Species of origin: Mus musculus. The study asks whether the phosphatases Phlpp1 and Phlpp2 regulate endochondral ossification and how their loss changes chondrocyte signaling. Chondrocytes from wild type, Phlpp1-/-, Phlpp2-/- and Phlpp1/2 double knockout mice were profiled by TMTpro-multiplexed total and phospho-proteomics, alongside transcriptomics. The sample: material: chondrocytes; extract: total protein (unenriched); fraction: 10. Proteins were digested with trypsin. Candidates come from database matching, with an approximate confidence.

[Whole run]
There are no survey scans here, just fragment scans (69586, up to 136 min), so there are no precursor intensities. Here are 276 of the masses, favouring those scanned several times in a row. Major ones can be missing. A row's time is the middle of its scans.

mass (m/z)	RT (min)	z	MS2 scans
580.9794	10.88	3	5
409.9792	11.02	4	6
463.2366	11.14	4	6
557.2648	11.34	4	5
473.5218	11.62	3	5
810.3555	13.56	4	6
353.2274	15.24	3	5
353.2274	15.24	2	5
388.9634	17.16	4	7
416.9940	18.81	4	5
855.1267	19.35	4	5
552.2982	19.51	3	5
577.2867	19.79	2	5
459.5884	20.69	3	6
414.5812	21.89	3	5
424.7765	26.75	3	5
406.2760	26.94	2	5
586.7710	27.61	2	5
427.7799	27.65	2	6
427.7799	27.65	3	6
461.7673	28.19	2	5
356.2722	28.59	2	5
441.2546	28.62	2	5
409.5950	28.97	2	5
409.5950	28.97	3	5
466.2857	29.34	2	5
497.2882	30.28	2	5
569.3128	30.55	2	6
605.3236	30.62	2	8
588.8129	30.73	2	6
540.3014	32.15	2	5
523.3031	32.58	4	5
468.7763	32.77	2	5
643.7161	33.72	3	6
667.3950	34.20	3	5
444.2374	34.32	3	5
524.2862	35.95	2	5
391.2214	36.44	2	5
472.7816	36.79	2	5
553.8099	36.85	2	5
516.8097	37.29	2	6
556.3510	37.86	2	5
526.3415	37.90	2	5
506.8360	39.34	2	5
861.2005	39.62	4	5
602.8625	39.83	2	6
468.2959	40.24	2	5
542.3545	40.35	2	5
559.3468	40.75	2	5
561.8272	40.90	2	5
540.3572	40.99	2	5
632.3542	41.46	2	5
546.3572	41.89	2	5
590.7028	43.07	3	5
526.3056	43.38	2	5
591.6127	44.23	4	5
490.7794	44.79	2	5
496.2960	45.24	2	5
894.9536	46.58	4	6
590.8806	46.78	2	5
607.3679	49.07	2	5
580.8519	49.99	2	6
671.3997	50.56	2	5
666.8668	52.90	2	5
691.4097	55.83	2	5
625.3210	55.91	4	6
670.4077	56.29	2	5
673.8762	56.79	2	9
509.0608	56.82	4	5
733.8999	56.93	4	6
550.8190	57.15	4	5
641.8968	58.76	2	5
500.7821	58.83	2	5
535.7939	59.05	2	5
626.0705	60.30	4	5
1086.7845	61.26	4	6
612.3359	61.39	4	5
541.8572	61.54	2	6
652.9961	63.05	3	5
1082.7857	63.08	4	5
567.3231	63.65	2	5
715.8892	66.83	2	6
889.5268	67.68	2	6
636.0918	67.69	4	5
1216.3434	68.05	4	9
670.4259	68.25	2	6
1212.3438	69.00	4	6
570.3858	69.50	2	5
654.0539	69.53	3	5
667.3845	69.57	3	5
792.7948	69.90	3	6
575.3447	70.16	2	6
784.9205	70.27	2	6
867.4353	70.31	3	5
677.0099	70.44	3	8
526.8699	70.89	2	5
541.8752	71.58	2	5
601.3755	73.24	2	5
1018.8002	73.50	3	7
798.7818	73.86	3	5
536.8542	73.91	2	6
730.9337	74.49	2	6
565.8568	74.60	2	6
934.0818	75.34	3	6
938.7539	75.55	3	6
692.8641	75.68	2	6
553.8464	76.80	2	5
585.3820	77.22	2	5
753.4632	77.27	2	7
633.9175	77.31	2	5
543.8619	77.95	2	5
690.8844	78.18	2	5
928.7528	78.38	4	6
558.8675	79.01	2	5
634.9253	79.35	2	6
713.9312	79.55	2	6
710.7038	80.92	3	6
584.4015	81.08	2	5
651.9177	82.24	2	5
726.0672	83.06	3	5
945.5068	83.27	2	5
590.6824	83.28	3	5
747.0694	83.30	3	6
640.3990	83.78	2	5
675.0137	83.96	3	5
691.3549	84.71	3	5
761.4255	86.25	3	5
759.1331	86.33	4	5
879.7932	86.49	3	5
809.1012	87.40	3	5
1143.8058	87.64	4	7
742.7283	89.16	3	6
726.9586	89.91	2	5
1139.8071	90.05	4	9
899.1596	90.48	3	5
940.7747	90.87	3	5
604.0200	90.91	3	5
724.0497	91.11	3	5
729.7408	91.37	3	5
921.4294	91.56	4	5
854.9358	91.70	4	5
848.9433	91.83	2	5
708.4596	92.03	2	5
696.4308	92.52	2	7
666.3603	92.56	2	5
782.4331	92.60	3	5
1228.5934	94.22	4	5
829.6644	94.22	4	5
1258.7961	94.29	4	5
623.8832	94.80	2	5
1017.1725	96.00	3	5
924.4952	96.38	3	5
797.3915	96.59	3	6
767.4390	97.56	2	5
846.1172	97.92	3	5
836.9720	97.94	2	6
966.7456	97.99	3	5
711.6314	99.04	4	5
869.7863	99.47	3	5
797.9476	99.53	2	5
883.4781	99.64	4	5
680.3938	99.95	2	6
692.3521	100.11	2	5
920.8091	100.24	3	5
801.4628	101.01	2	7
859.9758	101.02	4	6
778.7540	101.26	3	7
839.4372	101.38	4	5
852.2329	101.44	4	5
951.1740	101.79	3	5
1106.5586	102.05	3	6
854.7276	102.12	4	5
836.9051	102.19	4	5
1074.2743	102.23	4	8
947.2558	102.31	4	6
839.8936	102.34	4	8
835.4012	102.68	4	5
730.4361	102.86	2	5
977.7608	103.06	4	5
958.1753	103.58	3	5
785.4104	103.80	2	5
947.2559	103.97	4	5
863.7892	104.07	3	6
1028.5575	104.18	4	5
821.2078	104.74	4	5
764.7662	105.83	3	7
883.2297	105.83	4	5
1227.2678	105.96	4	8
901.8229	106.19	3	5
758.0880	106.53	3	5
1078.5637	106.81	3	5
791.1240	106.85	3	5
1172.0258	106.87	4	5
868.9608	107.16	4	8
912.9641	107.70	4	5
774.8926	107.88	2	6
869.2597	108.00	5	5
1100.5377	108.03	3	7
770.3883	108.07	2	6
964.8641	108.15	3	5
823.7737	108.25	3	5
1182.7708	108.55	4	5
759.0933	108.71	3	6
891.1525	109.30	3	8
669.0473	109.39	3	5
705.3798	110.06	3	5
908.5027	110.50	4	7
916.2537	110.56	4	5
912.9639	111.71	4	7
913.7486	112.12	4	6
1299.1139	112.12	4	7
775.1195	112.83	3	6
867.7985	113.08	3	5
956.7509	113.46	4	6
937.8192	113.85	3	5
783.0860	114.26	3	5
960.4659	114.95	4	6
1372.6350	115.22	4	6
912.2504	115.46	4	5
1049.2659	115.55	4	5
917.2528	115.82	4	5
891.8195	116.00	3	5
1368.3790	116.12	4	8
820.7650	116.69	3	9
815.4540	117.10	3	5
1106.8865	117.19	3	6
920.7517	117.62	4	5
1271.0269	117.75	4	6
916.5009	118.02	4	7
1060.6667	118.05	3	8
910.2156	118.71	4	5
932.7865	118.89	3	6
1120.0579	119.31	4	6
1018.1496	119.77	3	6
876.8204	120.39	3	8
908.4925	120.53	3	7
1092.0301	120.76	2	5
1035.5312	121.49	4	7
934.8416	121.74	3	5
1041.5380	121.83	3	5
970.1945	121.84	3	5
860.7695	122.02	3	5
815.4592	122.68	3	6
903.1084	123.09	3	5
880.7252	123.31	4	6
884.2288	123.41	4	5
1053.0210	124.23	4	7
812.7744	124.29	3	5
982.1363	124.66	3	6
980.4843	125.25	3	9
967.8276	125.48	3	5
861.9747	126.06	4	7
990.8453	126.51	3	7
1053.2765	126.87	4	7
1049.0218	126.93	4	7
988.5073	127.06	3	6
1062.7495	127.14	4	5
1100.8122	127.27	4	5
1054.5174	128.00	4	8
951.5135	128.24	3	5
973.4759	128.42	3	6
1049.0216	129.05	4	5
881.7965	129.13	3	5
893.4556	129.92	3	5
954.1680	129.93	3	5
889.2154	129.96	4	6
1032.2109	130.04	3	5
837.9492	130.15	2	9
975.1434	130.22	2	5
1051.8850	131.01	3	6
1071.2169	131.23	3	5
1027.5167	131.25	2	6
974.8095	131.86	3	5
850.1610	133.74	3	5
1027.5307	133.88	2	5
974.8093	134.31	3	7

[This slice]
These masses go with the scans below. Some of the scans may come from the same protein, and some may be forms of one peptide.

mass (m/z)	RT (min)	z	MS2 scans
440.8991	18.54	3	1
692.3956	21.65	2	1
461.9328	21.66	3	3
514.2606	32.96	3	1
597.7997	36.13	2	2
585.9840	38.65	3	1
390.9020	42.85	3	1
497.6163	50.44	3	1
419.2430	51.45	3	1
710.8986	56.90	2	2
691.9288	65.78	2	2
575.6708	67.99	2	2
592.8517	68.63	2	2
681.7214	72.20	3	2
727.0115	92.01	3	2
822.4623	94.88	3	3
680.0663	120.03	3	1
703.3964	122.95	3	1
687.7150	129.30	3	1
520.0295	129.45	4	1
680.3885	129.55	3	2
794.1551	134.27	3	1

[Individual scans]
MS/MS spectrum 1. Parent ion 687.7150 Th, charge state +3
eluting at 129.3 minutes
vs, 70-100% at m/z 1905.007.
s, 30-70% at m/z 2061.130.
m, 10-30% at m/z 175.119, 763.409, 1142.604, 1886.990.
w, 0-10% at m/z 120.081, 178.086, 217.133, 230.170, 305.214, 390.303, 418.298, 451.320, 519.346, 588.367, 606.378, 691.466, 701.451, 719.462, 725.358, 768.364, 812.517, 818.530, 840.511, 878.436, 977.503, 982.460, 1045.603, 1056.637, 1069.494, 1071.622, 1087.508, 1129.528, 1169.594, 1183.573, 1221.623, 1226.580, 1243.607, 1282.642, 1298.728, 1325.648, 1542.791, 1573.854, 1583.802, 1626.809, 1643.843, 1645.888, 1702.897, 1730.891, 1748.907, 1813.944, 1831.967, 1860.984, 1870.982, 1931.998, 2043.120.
Identified fragments: nothing assigned
Candidate peptides: no peptide assigned

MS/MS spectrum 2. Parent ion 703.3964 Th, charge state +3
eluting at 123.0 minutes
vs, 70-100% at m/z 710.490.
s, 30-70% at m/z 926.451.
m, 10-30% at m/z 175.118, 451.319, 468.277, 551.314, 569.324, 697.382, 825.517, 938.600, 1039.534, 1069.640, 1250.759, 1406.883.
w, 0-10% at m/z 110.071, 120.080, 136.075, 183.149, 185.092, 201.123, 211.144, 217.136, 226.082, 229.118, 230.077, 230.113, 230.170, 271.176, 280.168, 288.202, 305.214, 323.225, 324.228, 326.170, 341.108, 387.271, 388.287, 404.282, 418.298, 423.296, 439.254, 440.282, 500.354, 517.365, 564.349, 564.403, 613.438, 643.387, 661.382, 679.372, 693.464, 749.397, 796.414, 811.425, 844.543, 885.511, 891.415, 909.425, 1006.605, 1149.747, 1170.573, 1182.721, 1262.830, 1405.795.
Identified fragments:
175.118 y1+ +R
288.202 y2+ +L
387.271 y3+ +V
500.354 y4+ +I
613.438 y5+ +L
710.490 y6+ +P
825.517 y7+ +D
938.600 y8+ +I
1069.640 y9+ +M
1182.721 y10+ +L
468.277 b1+ +[TMTpro]-Y
569.324 b2+ +T
697.382 b3+ +Q
811.425 b4+ +N
926.451 b5+ +D
1039.534 b6+ +L
1170.573 b7+ +M
271.176 y2-NH3+
693.464 y6-NH3+
551.314 b2-H2O+
679.372 b3-H2O+
909.425 b5-NH3+
440.282 a1+
183.149 int(PL-CO)
201.123 int(DL-CO)
211.144 int(PL)
229.118 int(DL)
230.077 int(ND)
230.113 int(TQ)
324.228 int(PLI)
326.170 int(IDP)
423.296 int(PLIV)
439.254 int(IDPL)
136.075 immonium Y
305.214 cleaved tag
Candidate peptides:
#1 [TMTpro]-YTQNDLMIDPLIVLR 99%
From: Integrator complex subunit 2 (Ints2, Q80UK8)

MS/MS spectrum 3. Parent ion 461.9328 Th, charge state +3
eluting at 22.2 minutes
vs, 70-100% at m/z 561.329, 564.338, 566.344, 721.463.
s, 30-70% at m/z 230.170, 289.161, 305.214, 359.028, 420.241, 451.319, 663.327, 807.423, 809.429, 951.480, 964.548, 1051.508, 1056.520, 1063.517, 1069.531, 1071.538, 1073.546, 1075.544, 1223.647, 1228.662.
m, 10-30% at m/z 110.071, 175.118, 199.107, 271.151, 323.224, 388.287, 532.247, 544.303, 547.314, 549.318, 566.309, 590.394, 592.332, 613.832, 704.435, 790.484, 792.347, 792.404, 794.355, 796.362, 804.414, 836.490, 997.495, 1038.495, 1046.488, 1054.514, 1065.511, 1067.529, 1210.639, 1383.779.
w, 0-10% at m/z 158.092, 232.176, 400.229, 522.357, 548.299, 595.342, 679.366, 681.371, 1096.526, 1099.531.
Identified fragments:
451.319 y1+ +K[TMTpro]
721.463 y4+ +GGR
836.490 y5+ +D
964.548 y6+ +Q
420.241 b1+ +[TMTpro]-D
548.299 b2+ +Q
663.327 b3+ +D
590.394 y2-NH3+
704.435 y4-NH3+
1383.779 p+
305.214 cleaved tag
Candidate peptides:
#1 [TMTpro]-DQDGGRK[TMTpro] 95%
From: Small ribosomal subunit protein eS19 (Rps19, Q9CZX8)

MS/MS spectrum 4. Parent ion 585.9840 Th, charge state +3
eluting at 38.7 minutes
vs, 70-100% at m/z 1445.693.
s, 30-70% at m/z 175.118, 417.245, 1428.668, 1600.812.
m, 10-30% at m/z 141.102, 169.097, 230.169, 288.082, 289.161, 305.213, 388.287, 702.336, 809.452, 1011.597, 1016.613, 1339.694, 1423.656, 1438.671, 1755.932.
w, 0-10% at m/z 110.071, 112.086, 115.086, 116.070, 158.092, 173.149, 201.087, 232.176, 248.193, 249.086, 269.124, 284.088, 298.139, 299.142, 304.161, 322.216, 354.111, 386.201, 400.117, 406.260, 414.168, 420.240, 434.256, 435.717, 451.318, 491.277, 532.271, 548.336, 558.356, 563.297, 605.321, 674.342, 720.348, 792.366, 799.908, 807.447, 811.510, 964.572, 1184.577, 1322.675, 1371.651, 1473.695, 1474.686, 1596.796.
Identified fragments:
175.118 y1+ +R
304.161 y2+ +E
417.245 y3+ +L
532.271 y4+ +D
964.572 y5+ +K[TMTpro]
1322.675 y8+ +END
434.256 b1+ +[TMTpro]-E
563.297 b2+ +E
792.366 b4+ +ND
1339.694 b6+ +K[TMTpro]D
158.092 y1-NH3+
406.260 a1+
1755.932 p+
112.086 immonium R-NH3
305.213 cleaved tag
Candidate peptides:
#1 [TMTpro]-EENDK[TMTpro]DLER 99%
From: Eukaryotic translation initiation factor 3 subunit A (Eif3a, P23116)

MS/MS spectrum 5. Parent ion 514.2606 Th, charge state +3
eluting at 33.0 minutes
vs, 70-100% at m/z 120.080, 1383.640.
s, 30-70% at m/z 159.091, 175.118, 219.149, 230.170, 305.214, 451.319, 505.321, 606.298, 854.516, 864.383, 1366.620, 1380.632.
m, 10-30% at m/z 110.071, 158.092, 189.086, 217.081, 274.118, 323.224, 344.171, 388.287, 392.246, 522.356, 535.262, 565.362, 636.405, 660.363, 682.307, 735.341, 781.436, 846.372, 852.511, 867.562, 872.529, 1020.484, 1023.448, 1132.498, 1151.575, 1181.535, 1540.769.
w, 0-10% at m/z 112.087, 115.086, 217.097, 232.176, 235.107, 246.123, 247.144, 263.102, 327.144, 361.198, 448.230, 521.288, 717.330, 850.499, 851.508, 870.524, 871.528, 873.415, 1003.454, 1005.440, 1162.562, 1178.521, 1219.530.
Identified fragments:
175.118 y1+ +R
361.198 y2+ +W
448.230 y3+ +S
535.262 y4+ +S
606.298 y5+ +A
735.341 y6+ +E
864.383 y7+ +E
1020.484 y8+ +R
392.246 b1+ +[TMTpro]-S
521.288 b2+ +E
158.092 y1-NH3+
344.171 y2-NH3+
717.330 y6-H2O+
846.372 y7-H2O+
1003.454 y8-NH3+
1132.498 y9-NH3+
660.363 b3-NH3+
1162.562 b8-H2O+
1540.769 p+
112.087 immonium R-NH3
159.091 immonium W
305.214 cleaved tag
Candidate peptides:
#1 [TMTpro]-SEREEASSWR 99%
From: Eukaryotic translation initiation factor 3 subunit A (Eif3a, P23116)

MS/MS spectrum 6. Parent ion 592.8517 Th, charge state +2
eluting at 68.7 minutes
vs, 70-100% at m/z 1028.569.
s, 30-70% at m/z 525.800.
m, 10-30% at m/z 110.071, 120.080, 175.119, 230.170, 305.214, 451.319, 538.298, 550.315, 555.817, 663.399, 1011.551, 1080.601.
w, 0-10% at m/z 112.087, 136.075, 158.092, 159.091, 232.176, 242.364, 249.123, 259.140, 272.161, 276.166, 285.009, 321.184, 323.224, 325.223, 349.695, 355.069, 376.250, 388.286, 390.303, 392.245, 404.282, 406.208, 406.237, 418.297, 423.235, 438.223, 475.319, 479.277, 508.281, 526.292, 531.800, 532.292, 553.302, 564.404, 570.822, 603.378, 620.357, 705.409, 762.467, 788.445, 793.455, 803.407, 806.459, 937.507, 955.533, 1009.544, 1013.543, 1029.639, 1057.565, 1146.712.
Identified fragments:
175.119 y1+ +R
423.235 y3+ +TF
793.455 y7+
392.245 b1+ +[TMTpro]-S
663.399 b4+ +VTA
762.467 b5+ +V
158.092 y1-NH3+
406.208 y3-NH3+
112.087 immonium R-NH3
120.080 immonium F
305.214 cleaved tag
Candidate peptides:
#1 [TMTpro]-SVTAVTFR 30%
From: 9130008F23Rik protein (9130008F23Rik, Q9D2Z6), if the peptide is right

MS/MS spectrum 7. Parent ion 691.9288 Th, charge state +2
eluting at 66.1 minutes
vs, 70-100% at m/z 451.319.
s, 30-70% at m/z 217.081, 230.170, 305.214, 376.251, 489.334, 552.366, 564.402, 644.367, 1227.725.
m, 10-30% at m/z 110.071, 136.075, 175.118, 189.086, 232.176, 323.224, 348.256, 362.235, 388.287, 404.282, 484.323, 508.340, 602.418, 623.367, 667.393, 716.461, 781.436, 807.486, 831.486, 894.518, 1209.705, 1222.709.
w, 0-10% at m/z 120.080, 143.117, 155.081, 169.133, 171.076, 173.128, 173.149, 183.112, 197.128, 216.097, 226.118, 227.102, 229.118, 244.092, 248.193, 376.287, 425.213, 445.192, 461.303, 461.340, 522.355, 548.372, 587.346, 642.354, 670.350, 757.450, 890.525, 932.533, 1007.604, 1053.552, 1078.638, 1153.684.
Identified fragments:
451.319 y1+ +K[TMTpro]
552.366 y2+ +T
667.393 y3+ +D
781.436 y4+ +N
894.518 y5+ +L
1007.604 y6+ +I
376.251 b1+ +[TMTpro]-A
489.334 b2+ +I
602.418 b3+ +L
716.461 b4+ +N
831.486 b5+ +D
932.533 b6+ +T
348.256 a1+
461.340 a2+
305.214 cleaved tag
Candidate peptides:
#1 [TMTpro]-AILNDTK[TMTpro] 99%
From: Rab GTPase-binding effector protein 1 (Rabep1, O35551)

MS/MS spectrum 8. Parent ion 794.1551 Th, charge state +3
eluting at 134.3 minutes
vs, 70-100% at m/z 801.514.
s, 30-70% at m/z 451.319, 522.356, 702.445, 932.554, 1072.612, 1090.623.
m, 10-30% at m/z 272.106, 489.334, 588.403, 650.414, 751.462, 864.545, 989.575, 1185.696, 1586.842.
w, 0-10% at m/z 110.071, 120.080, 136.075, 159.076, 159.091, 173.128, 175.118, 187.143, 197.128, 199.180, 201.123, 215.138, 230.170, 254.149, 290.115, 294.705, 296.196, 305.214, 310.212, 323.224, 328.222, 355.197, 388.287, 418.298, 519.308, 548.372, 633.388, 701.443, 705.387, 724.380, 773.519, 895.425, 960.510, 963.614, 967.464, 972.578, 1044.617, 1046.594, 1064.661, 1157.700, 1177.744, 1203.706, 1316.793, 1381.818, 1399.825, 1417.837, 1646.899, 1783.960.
Identified fragments:
451.319 y1+ +K[TMTpro]
522.356 y2+ +A
650.414 y3+ +Q
751.462 y4+ +T
864.545 y5+ +L
963.614 y6+ +V
1064.661 y7+ +T
1177.744 y8+ +L
418.298 b1+ +[TMTpro]-L
489.334 b2+ +A
588.403 b3+ +V
702.445 b4+ +N
801.514 b5+ +V
932.554 b6+ +M
989.575 b7+ +G
1090.623 b8+ +T
1203.706 b9+ +L
1316.793 b10+ +L
1417.837 b11+ +T
633.388 y3-NH3+
1072.612 b8-H2O+
1185.696 b9-H2O+
1399.825 b11-H2O+
773.519 a5+
159.076 int(GT)
173.128 int(TV-CO)
187.143 int(TL-CO)
197.128 int(TL-H2O)
201.123 int(TV)
215.138 int(TL)
272.106 int(MGT-H2O)
290.115 int(MGT)
310.212 int(TLL-H2O)
328.222 int(TLL)
305.214 cleaved tag
Candidate peptides:
#1 [TMTpro]-LAVNVMGTLLTVLTQAK[TMTpro] 99%
From: Integrator complex subunit 2 (Ints2, Q80UK8)

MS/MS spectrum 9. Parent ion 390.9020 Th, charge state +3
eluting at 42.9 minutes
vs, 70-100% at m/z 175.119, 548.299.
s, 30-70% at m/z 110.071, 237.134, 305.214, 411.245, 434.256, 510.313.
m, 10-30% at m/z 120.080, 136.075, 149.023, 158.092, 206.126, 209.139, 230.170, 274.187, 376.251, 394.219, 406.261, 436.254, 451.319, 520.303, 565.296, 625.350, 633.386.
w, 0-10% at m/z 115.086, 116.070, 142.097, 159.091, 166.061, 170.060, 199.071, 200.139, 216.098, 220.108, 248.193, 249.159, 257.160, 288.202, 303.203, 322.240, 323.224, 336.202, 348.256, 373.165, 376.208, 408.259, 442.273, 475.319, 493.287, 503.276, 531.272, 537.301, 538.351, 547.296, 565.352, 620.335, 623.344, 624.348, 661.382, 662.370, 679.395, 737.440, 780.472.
Identified fragments:
175.119 y1+ +R
274.187 y2+ +V
411.245 y3+ +H
206.126 y3++
510.313 y4+ +V
737.440 y6+ +NI
434.256 b1+ +[TMTpro]-E
548.299 b2+ +N
661.382 b3+ +I
158.092 y1-NH3+
257.160 y2-NH3+
394.219 y3-NH3+
493.287 y4-NH3+
531.272 b2-NH3+
406.261 a1+
520.303 a2+
633.386 a3+
209.139 int(VH-CO)
237.134 int(VH)
336.202 int(VHV)
110.071 immonium H
305.214 cleaved tag
Candidate peptides:
#1 [TMTpro]-ENIVHVR 99%
From: Rab GTPase-binding effector protein 1 (Rabep1, O35551)

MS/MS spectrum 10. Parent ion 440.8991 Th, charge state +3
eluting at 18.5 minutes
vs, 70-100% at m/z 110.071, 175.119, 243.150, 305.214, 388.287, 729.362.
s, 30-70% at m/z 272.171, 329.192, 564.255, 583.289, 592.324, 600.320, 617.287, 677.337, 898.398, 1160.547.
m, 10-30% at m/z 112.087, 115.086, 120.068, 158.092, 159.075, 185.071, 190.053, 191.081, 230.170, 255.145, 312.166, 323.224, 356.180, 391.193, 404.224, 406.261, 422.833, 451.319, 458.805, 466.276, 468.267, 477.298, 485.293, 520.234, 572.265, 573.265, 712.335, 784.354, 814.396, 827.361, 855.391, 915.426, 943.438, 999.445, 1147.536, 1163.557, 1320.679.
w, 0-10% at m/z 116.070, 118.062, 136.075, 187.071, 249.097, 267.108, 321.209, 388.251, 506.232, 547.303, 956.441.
Identified fragments:
175.119 y1+ +R
272.171 y2+ +P
329.192 y3+ +G
485.293 y4+ +R
243.150 y4++
600.320 y5+ +D
729.362 y6+ +E
915.426 y8+ +AD
406.261 b1+ +[TMTpro]-T
477.298 b2+ +A
592.324 b3+ +D
158.092 y1-NH3+
255.145 y2-NH3+
312.166 y3-NH3+
468.267 y4-NH3+
583.289 y5-NH3+
712.335 y6-NH3+
356.180 y6-H2O++
827.361 y7-NH3+
898.398 y8-NH3+
1320.679 p+
159.075 int(AD-CO)
187.071 int(AD)
112.087 immonium R-NH3
305.214 cleaved tag
Candidate peptides:
#1 [TMTpro]-TADEDRGPR 99%
From: Eukaryotic translation initiation factor 3 subunit A (Eif3a, P23116)

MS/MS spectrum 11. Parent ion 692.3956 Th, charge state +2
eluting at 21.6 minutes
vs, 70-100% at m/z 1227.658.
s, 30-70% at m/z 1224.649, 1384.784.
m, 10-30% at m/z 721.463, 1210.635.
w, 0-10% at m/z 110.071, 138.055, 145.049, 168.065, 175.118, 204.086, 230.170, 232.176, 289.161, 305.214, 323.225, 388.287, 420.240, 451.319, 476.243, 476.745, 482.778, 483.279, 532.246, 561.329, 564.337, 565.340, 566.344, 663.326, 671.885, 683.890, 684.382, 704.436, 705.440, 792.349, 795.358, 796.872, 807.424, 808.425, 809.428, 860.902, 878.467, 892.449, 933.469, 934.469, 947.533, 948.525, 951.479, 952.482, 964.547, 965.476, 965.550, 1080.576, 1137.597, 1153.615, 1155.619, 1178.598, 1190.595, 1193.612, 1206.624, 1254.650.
Identified fragments:
451.319 y1+ +K[TMTpro]
721.463 y4+ +GGR
964.547 y6+ +QD
482.778 y6++
420.240 b1+ +[TMTpro]-D
663.326 b3+ +QD
933.469 b6+ +GGR
704.436 y4-NH3+
305.214 cleaved tag
Candidate peptides:
#1 [TMTpro]-DQDGGRK[TMTpro] 45%
From: Small ribosomal subunit protein eS19 (Rps19, Q9CZX8), if the peptide is right

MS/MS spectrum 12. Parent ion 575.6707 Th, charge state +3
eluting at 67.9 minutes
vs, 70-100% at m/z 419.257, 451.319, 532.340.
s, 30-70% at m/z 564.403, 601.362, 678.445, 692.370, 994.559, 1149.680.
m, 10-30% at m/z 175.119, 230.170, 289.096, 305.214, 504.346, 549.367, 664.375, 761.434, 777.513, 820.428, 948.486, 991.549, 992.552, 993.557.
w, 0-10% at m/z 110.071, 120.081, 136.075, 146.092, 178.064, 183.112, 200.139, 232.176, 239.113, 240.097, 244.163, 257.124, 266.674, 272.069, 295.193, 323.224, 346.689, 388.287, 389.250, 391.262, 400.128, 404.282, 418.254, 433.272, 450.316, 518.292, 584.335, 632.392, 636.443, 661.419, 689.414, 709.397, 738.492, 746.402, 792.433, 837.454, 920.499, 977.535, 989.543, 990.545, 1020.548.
Identified fragments:
451.319 y1+ +K[TMTpro]
564.403 y2+ +I
678.445 y3+ +N
777.513 y4+ +V
419.257 b1+ +[TMTpro]-N
532.340 b2+ +I
692.370 b3+ +C[Carbamidomethyl]
820.428 b4+ +Q
948.486 b5+ +Q
661.419 y3-NH3+
391.262 a1+
504.346 a2+
664.375 a3+
792.433 a4+
257.124 int(QQ)
289.096 int(C[Carbamidomethyl]Q)
305.214 cleaved tag
Candidate peptides:
#1 [TMTpro]-NIC[Carbamidomethyl]QQVNIK[TMTpro] 99%
From: Eukaryotic translation initiation factor 3 subunit A (Eif3a, P23116)
Another precursor seems to contribute: [TMTpro]-VVEELTR (2+, m/z 575.34): y1+ 175.119, y3+ 389.250, y4+ 518.292, b3+ 632.392, y6+ 746.402, b4+ 761.434

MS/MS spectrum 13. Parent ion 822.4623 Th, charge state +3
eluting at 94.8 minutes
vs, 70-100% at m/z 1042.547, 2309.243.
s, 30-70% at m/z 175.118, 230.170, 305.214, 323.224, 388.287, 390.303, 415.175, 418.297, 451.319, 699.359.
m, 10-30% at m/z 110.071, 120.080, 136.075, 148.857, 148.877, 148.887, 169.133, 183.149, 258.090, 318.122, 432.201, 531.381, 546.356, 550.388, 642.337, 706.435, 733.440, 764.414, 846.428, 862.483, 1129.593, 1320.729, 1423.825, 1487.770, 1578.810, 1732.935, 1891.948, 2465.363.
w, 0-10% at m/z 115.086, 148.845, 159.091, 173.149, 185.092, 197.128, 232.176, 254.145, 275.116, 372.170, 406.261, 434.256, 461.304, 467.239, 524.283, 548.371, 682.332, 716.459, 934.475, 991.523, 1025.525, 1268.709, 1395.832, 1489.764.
Identified fragments:
175.118 y1+ +R
432.201 y3+ +PC[Carbamidomethyl]
642.337 y5+ +PL
699.359 y6+ +G
846.428 y7+ +F
1042.547 y9+ +PV
1732.935 y12+ +EEK[TMTpro]
418.297 b1+ +[TMTpro]-I
531.381 b2+ +L
733.440 b4+ +SD
862.483 b5+ +E
991.523 b6+ +E
1423.825 b7+ +K[TMTpro]
318.122 y2-NH3+
415.175 y3-NH3+
682.332 y6-NH3+
1025.525 y9-NH3+
390.303 a1+
1395.832 a7+
2465.363 p+
169.133 int(PV-CO)
197.128 int(PV)
258.090 int(PC[Carbamidomethyl])
120.080 immonium F
305.214 cleaved tag
Candidate peptides:
#1 [TMTpro]-ILSDEEK[TMTpro]PVFGPLPC[Carbamidomethyl]R 99%
From: E3 ubiquitin-protein ligase UBR2 (Ubr2, Q6WKZ8)

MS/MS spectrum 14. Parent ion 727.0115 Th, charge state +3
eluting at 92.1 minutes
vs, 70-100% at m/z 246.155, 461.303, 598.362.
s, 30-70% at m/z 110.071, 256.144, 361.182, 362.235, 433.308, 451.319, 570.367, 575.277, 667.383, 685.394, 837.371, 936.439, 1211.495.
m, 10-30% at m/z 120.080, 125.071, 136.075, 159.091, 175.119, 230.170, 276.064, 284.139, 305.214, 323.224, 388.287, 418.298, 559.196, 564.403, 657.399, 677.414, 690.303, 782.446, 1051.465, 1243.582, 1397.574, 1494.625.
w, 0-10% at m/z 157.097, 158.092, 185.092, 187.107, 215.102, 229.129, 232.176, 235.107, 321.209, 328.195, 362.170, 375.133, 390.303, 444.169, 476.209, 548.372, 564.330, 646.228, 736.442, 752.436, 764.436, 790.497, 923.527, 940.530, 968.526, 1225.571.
Identified fragments:
175.119 y1+ +R
246.155 y2+ +A
361.182 y3+ +D
476.209 y4+ +D
575.277 y5+ +V
690.303 y6+ +D
837.371 y7+ +F
936.439 y8+ +V
1051.465 y9+ +D
1211.495 y10+ +C[Carbamidomethyl]
1397.574 y11+ +W
1494.625 y12+ +P
362.235 b1+ +[TMTpro]-G
461.303 b2+ +V
598.362 b3+ +H
685.394 b4+ +S
782.446 b5+ +P
968.526 b6+ +W
1243.582 b8+ +C[Carbamidomethyl]D
158.092 y1-NH3+
229.129 y2-NH3+
667.383 b4-H2O+
764.436 b5-H2O+
1225.571 b8-H2O+
433.308 a2+
570.367 a3+
657.399 a4+
940.530 a6+
157.097 int(SP-CO)
185.092 int(SP)
187.107 int(DV-CO)
215.102 int(DV)
256.144 int(PW-CO)
276.064 int(C[Carbamidomethyl]D)
284.139 int(PW)
362.170 int(DVF)
375.133 int(C[Carbamidomethyl]DV)
444.169 int(PWC[Carbamidomethyl])
559.196 int(PWC[Carbamidomethyl]D)
110.071 immonium H
120.080 immonium F
159.091 immonium W
305.214 cleaved tag
Candidate peptides:
#1 [TMTpro]-GVHSPWC[Carbamidomethyl]DVFDVDDAR 99%
From: Multiple inositol polyphosphate phosphatase 1 (Minpp1, Q9Z2L6)

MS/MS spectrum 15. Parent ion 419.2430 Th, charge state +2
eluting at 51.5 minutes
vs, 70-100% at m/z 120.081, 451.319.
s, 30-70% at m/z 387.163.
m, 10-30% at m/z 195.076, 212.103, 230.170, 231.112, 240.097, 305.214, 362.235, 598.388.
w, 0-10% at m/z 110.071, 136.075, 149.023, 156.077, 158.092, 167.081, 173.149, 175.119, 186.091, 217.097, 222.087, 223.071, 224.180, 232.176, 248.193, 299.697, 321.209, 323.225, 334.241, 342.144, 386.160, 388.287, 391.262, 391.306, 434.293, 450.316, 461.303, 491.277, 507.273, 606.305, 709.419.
Identified fragments: nothing assigned
Candidate peptides: unassigned

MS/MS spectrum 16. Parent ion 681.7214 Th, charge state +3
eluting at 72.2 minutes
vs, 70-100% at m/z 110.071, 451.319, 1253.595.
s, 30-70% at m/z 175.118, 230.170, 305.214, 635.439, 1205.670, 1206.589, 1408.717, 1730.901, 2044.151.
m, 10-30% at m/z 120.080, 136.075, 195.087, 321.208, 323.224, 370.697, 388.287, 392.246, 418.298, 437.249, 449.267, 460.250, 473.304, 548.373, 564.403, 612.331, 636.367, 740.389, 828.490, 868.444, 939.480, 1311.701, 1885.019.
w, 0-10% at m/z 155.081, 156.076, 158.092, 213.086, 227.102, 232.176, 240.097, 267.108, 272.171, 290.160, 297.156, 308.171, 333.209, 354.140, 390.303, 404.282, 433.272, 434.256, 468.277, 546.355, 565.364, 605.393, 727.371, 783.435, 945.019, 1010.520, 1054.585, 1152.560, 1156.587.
Identified fragments:
451.319 y1+ +K[TMTpro]
564.403 y2+ +L
635.439 y3+ +A
473.304 b2+ +[TMTpro]-PA
636.367 b3+ +Y
783.435 b4+ +F
1408.717 b9+
120.080 immonium F
136.075 immonium Y
305.214 cleaved tag
Candidate peptides:
#1 [TMTpro]-PAYFQRPEN[Deamidated]ALK[TMTpro] 95%
From: Eukaryotic translation initiation factor 3 subunit A (Eif3a, P23116)

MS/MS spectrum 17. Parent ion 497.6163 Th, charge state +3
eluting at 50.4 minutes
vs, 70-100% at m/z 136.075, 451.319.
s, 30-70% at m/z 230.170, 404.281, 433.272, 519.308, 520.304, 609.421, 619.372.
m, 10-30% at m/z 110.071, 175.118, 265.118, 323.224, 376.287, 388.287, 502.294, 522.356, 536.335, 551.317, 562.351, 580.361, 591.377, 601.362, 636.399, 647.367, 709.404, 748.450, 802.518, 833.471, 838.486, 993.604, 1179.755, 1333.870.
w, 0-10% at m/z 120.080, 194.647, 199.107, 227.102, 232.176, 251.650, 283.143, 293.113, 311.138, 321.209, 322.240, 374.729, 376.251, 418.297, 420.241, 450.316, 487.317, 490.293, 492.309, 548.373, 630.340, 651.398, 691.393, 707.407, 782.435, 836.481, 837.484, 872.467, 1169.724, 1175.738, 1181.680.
Identified fragments:
451.319 y1+ +K[TMTpro]
580.361 y2+ +E
709.404 y3+ +E
872.467 y4+ +Y
433.272 b1+ +[TMTpro]-Q
520.304 b2+ +S
619.372 b3+ +V
782.435 b4+ +Y
562.351 y2-H2O+
691.393 y3-H2O+
502.294 b2-H2O+
601.362 b3-H2O+
492.309 a2+
591.377 a3+
265.118 int(YE-CO)
293.113 int(YE)
136.075 immonium Y
Candidate peptides:
#1 [TMTpro]-QSVYEEK[TMTpro] 99%
From: Eukaryotic translation initiation factor 3 subunit A (Eif3a, P23116)

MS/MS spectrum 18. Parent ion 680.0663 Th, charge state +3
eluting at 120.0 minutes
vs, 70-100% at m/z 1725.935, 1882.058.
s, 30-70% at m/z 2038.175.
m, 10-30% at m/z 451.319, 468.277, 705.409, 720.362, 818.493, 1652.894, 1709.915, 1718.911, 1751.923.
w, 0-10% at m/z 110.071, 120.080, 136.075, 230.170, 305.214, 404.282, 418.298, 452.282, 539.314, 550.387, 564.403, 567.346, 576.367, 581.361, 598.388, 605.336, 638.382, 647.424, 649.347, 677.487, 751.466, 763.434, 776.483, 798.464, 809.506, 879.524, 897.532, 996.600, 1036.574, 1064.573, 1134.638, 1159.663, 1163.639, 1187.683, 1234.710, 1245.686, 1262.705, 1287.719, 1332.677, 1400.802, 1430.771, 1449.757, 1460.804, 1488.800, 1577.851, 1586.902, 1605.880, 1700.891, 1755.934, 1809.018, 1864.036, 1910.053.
Identified fragments:
451.319 y1+ +K[TMTpro]
550.387 y2+ +V
798.464 y4+ +PE[Cation:Na]
897.532 y5+ +V
996.600 y6+ +V
1159.663 y7+ +Y
1287.719 y8+ +Q
1400.802 y9+ +L
1586.902 y11+ +SV
452.282 b1+ +[TMTpro]-F
539.314 b2+ +S
638.382 b3+ +V
751.466 b4+ +L
879.524 b5+ +Q
1488.800 b10+
1460.804 a10+
2038.175 p+
120.080 immonium F
136.075 immonium Y
305.214 cleaved tag
Candidate peptides:
#1 [TMTpro]-FSVLQYVVPEVK[TMTpro] with a sodium ion in place of a proton (+21.982 Da) (unlocalised) 40%
From: Eukaryotic translation initiation factor 3 subunit A (Eif3a, P23116), if the peptide is right

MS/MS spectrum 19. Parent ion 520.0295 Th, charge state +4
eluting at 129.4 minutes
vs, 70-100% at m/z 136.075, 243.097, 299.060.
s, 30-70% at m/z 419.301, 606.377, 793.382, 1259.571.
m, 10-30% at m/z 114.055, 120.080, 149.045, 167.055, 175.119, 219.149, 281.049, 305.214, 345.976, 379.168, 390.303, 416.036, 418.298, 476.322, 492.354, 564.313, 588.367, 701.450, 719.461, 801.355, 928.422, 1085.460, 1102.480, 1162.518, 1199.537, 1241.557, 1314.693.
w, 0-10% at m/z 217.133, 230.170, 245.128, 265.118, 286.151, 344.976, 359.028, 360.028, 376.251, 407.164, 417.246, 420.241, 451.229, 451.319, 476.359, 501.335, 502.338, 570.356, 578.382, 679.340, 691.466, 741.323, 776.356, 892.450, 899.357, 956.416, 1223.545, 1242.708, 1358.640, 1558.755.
Identified fragments:
175.119 y1+ +R
417.246 y3+ +LE
1162.518 y9+
1259.571 y10+ +P
1358.640 y11+ +V
1558.755 y13+ +SL
418.298 b1+ +[TMTpro]-L
606.377 b3+ +TS
719.461 b4+ +L
1314.693 b9+
286.151 y2-H2O+
899.357 y7-NH3+
1241.557 y10-H2O+
501.335 b2-H2O+
588.367 b3-H2O+
701.450 b4-H2O+
390.303 a1+
578.382 a3+
691.466 a4+
120.080 immonium F
305.214 cleaved tag
Candidate peptides:
#1 [TMTpro]-LTSLVPFVDAFQLER and a calcium ion in place of two protons (+37.947 Da), position not fixed by the fragments 90%
From: Eukaryotic translation initiation factor 3 subunit A (Eif3a, P23116)

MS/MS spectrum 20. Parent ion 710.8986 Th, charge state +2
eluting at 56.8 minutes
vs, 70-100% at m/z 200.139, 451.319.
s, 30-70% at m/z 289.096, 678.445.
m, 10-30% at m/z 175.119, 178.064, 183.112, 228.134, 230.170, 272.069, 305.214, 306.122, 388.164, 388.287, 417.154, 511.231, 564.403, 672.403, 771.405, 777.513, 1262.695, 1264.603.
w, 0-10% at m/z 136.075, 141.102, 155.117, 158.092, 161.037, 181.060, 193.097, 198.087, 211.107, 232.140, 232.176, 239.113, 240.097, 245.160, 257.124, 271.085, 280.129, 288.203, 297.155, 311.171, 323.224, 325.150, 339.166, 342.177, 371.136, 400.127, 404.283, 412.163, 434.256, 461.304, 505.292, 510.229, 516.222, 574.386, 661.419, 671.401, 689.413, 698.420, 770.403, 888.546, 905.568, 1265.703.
Compared with scan 12, the neutral mass is about 304.21 Da lighter. Recurring here: that scan's y1+, y2+, y3+ and y4+. Shifted by that mass: scan 12's b2+ to 228.134, b3+ to 388.164, b4+ to 516.222.
Identified fragments:
451.319 y1+ +K[TMTpro]
564.403 y2+ +I
678.445 y3+ +N
777.513 y4+ +V
905.568 y5+ +Q
228.134 b2+ +NI
388.164 b3+ +C[Carbamidomethyl]
516.222 b4+ +Q
661.419 y3-NH3+
888.546 y5-NH3+
211.107 b2-NH3+
371.136 b3-NH3+
200.139 a2+
257.124 int(QQ)
289.096 int(C[Carbamidomethyl]Q)
342.177 int(QVN)
417.154 int(C[Carbamidomethyl]QQ)
305.214 cleaved tag
Candidate peptides:
#1 NIC[Carbamidomethyl]QQVNIK[TMTpro] 99%
From: Eukaryotic translation initiation factor 3 subunit A (Eif3a, P23116)

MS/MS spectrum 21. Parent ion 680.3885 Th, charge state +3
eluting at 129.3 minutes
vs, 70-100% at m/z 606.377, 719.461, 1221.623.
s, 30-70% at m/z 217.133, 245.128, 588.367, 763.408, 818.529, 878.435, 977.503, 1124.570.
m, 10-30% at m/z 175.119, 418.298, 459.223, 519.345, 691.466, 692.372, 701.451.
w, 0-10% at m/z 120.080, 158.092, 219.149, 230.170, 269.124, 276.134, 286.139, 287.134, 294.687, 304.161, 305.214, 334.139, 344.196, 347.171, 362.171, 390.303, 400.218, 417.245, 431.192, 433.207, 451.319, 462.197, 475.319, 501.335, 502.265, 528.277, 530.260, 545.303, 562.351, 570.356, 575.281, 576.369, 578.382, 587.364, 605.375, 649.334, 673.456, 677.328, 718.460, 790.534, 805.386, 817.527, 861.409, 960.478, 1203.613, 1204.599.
Against scan 19, the neutral mass is about 37.95 Da lighter. Recurring here: that scan's b1+, b3+, b4+, y1+ and y3+. Moved by the same mass: scan 19's y9+ to 1124.570, y10+ to 1221.623.
Identified fragments:
175.119 y1+ +R
304.161 y2+ +E
417.245 y3+ +L
545.303 y4+ +Q
692.372 y5+ +F
763.408 y6+ +A
878.435 y7+ +D
977.503 y8+ +V
1124.570 y9+ +F
1221.623 y10+ +P
418.298 b1+ +[TMTpro]-L
519.345 b2+ +T
606.377 b3+ +S
719.461 b4+ +L
818.529 b5+ +V
158.092 y1-NH3+
287.134 y2-NH3+
400.218 y3-NH3+
528.277 y4-NH3+
861.409 y7-NH3+
960.478 y8-NH3+
1203.613 y10-H2O+
1204.599 y10-NH3+
501.335 b2-H2O+
588.367 b3-H2O+
701.451 b4-H2O+
390.303 a1+
578.382 a3+
691.466 a4+
790.534 a5+
217.133 int(PF-CO)
245.128 int(PF)
276.134 int(FQ)
286.139 int(VDA)
334.139 int(DAF)
344.196 int(VPF)
347.171 int(AFQ)
362.171 int(FVD)
433.207 int(FVDA)
459.223 int(PFVD)
462.197 int(DAFQ)
530.260 int(PFVDA)
677.328 int(PFVDAF)
120.080 immonium F
305.214 cleaved tag
Candidate peptides:
#1 [TMTpro]-LTSLVPFVDAFQLER 99%
From: Eukaryotic translation initiation factor 3 subunit A (Eif3a, P23116)

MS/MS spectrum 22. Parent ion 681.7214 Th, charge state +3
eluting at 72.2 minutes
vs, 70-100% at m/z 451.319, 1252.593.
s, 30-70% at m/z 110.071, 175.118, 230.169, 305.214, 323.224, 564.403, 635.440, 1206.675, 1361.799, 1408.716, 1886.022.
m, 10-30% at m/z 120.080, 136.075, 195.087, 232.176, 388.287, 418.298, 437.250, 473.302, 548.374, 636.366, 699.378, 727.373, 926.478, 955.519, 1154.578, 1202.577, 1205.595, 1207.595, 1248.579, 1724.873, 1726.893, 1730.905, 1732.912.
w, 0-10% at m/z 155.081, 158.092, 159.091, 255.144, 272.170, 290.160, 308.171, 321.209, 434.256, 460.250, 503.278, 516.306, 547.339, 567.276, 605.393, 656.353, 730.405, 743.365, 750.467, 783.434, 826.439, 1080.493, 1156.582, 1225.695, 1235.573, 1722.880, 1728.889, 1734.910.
The same precursor as scan 16 and at about the same time. Shared peaks include scan 16's b2+, b3+, b4+, b9+, y1+, y2+ and y3+.
Identified fragments:
451.319 y1+ +K[TMTpro]
564.403 y2+ +L
635.440 y3+ +A
750.467 y4+ +N[Deamidated]
473.302 b2+ +[TMTpro]-PA
636.366 b3+ +Y
783.434 b4+ +F
1408.716 b9+
120.080 immonium F
136.075 immonium Y
305.214 cleaved tag
Candidate peptides:
#1 [TMTpro]-PAYFQRPEN[Deamidated]ALK[TMTpro] 99%
From: Eukaryotic translation initiation factor 3 subunit A (Eif3a, P23116)

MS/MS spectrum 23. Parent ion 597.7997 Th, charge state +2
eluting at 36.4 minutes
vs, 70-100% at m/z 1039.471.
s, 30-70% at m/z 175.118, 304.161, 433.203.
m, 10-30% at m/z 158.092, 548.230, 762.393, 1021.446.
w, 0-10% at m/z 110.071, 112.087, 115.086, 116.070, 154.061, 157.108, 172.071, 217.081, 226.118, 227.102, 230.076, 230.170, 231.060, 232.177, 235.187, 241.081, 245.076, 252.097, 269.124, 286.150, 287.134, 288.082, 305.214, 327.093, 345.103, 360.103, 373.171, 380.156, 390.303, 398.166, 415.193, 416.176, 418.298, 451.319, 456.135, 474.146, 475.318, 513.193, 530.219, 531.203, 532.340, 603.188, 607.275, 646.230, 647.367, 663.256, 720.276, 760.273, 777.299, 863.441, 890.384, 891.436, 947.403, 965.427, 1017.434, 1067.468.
Identified fragments:
175.118 y1+ +R
304.161 y2+ +E
433.203 y3+ +E
548.230 y4+ +D
663.256 y5+ +D
720.276 y6+ +G
777.299 y7+ +G
418.298 b1+ +[TMTpro]-L
475.318 b2+ +G
532.340 b3+ +G
647.367 b4+ +D
762.393 b5+ +D
891.436 b6+ +E
157.108 y1-H2O+
158.092 y1-NH3+
286.150 y2-H2O+
287.134 y2-NH3+
415.193 y3-H2O+
416.176 y3-NH3+
530.219 y4-H2O+
531.203 y4-NH3+
646.230 y5-NH3+
760.273 y7-NH3+
390.303 a1+
863.441 a6+
217.081 int(DE-CO)
230.076 int(GGD)
231.060 int(DD)
245.076 int(DE)
288.082 int(GDD)
345.103 int(GGDD)
360.103 int(DDE)
112.087 immonium R-NH3
305.214 cleaved tag
Candidate peptides:
#1 [TMTpro]-LGGDDEER 99%
From: Eukaryotic translation initiation factor 3 subunit A (Eif3a, P23116)

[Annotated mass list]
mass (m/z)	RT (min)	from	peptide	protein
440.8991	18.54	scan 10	[TMTpro]-TADEDRGPR	Eif3a
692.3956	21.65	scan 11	[TMTpro]-DQDGGRK[TMTpro] (only a guess)	Rps19, if the peptide is right
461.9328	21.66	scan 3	[TMTpro]-DQDGGRK[TMTpro]	Rps19
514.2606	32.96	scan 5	[TMTpro]-SEREEASSWR	Eif3a
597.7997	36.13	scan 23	[TMTpro]-LGGDDEER	Eif3a
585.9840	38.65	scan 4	[TMTpro]-EENDK[TMTpro]DLER	Eif3a
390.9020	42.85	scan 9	[TMTpro]-ENIVHVR	Rabep1
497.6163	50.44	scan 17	[TMTpro]-QSVYEEK[TMTpro]	Eif3a
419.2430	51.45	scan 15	unassigned	-
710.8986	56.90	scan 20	NIC[Carbamidomethyl]QQVNIK[TMTpro]	Eif3a
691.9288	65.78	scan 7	[TMTpro]-AILNDTK[TMTpro]	Rabep1
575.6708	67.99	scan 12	[TMTpro]-NIC[Carbamidomethyl]QQVNIK[TMTpro]	Eif3a
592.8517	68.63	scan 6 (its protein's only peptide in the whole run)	[TMTpro]-SVTAVTFR (only a guess)	9130008F23Rik protein (Q9D2Z6), if the peptide is right (rests on one peptide)
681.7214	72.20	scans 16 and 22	[TMTpro]-PAYFQRPEN[Deamidated]ALK[TMTpro]	Eif3a
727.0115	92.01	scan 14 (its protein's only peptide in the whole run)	[TMTpro]-GVHSPWC[Carbamidomethyl]DVFDVDDAR	Minpp1 (rests on one peptide)
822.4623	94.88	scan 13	[TMTpro]-ILSDEEK[TMTpro]PVFGPLPC[Carbamidomethyl]R	Ubr2
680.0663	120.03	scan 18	[TMTpro]-FSVLQYVVPEVK[TMTpro] + a sodium ion in place of a proton (+21.982 Da) (site open) (only a guess)	Eif3a, if the peptide is right
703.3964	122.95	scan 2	[TMTpro]-YTQNDLMIDPLIVLR	Ints2
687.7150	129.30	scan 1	unassigned	-
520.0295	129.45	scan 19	[TMTpro]-LTSLVPFVDAFQLER plus a calcium ion in place of two protons (+37.947 Da), site not determined	Eif3a
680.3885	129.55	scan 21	[TMTpro]-LTSLVPFVDAFQLER	Eif3a
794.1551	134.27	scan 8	[TMTpro]-LAVNVMGTLLTVLTQAK[TMTpro]	Ints2

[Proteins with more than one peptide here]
- Scans 2 and 8: 2 peptides of Integrator complex subunit 2 (Ints2, Q80UK8). These scans cover residues 841-855 and 1073-1089 of its 1198 residues.
- Scans 4, 5, 10, 12, 16, 17, 19, 20, 21, 22 and 23: 8 peptides of Eukaryotic translation initiation factor 3 subunit A (Eif3a, P23116). These scans cover residues 2-13, 76-84, 455-469, 769-775, 939-946, 1031-1039, 1178-1186 and 1266-1275 of its 1344 residues. Scan 18 may belong here too.
- Scans 7 and 9: 2 peptides of Rab GTPase-binding effector protein 1 (Rabep1, O35551). These scans cover residues 686-692 and 846-852 of its 862 residues.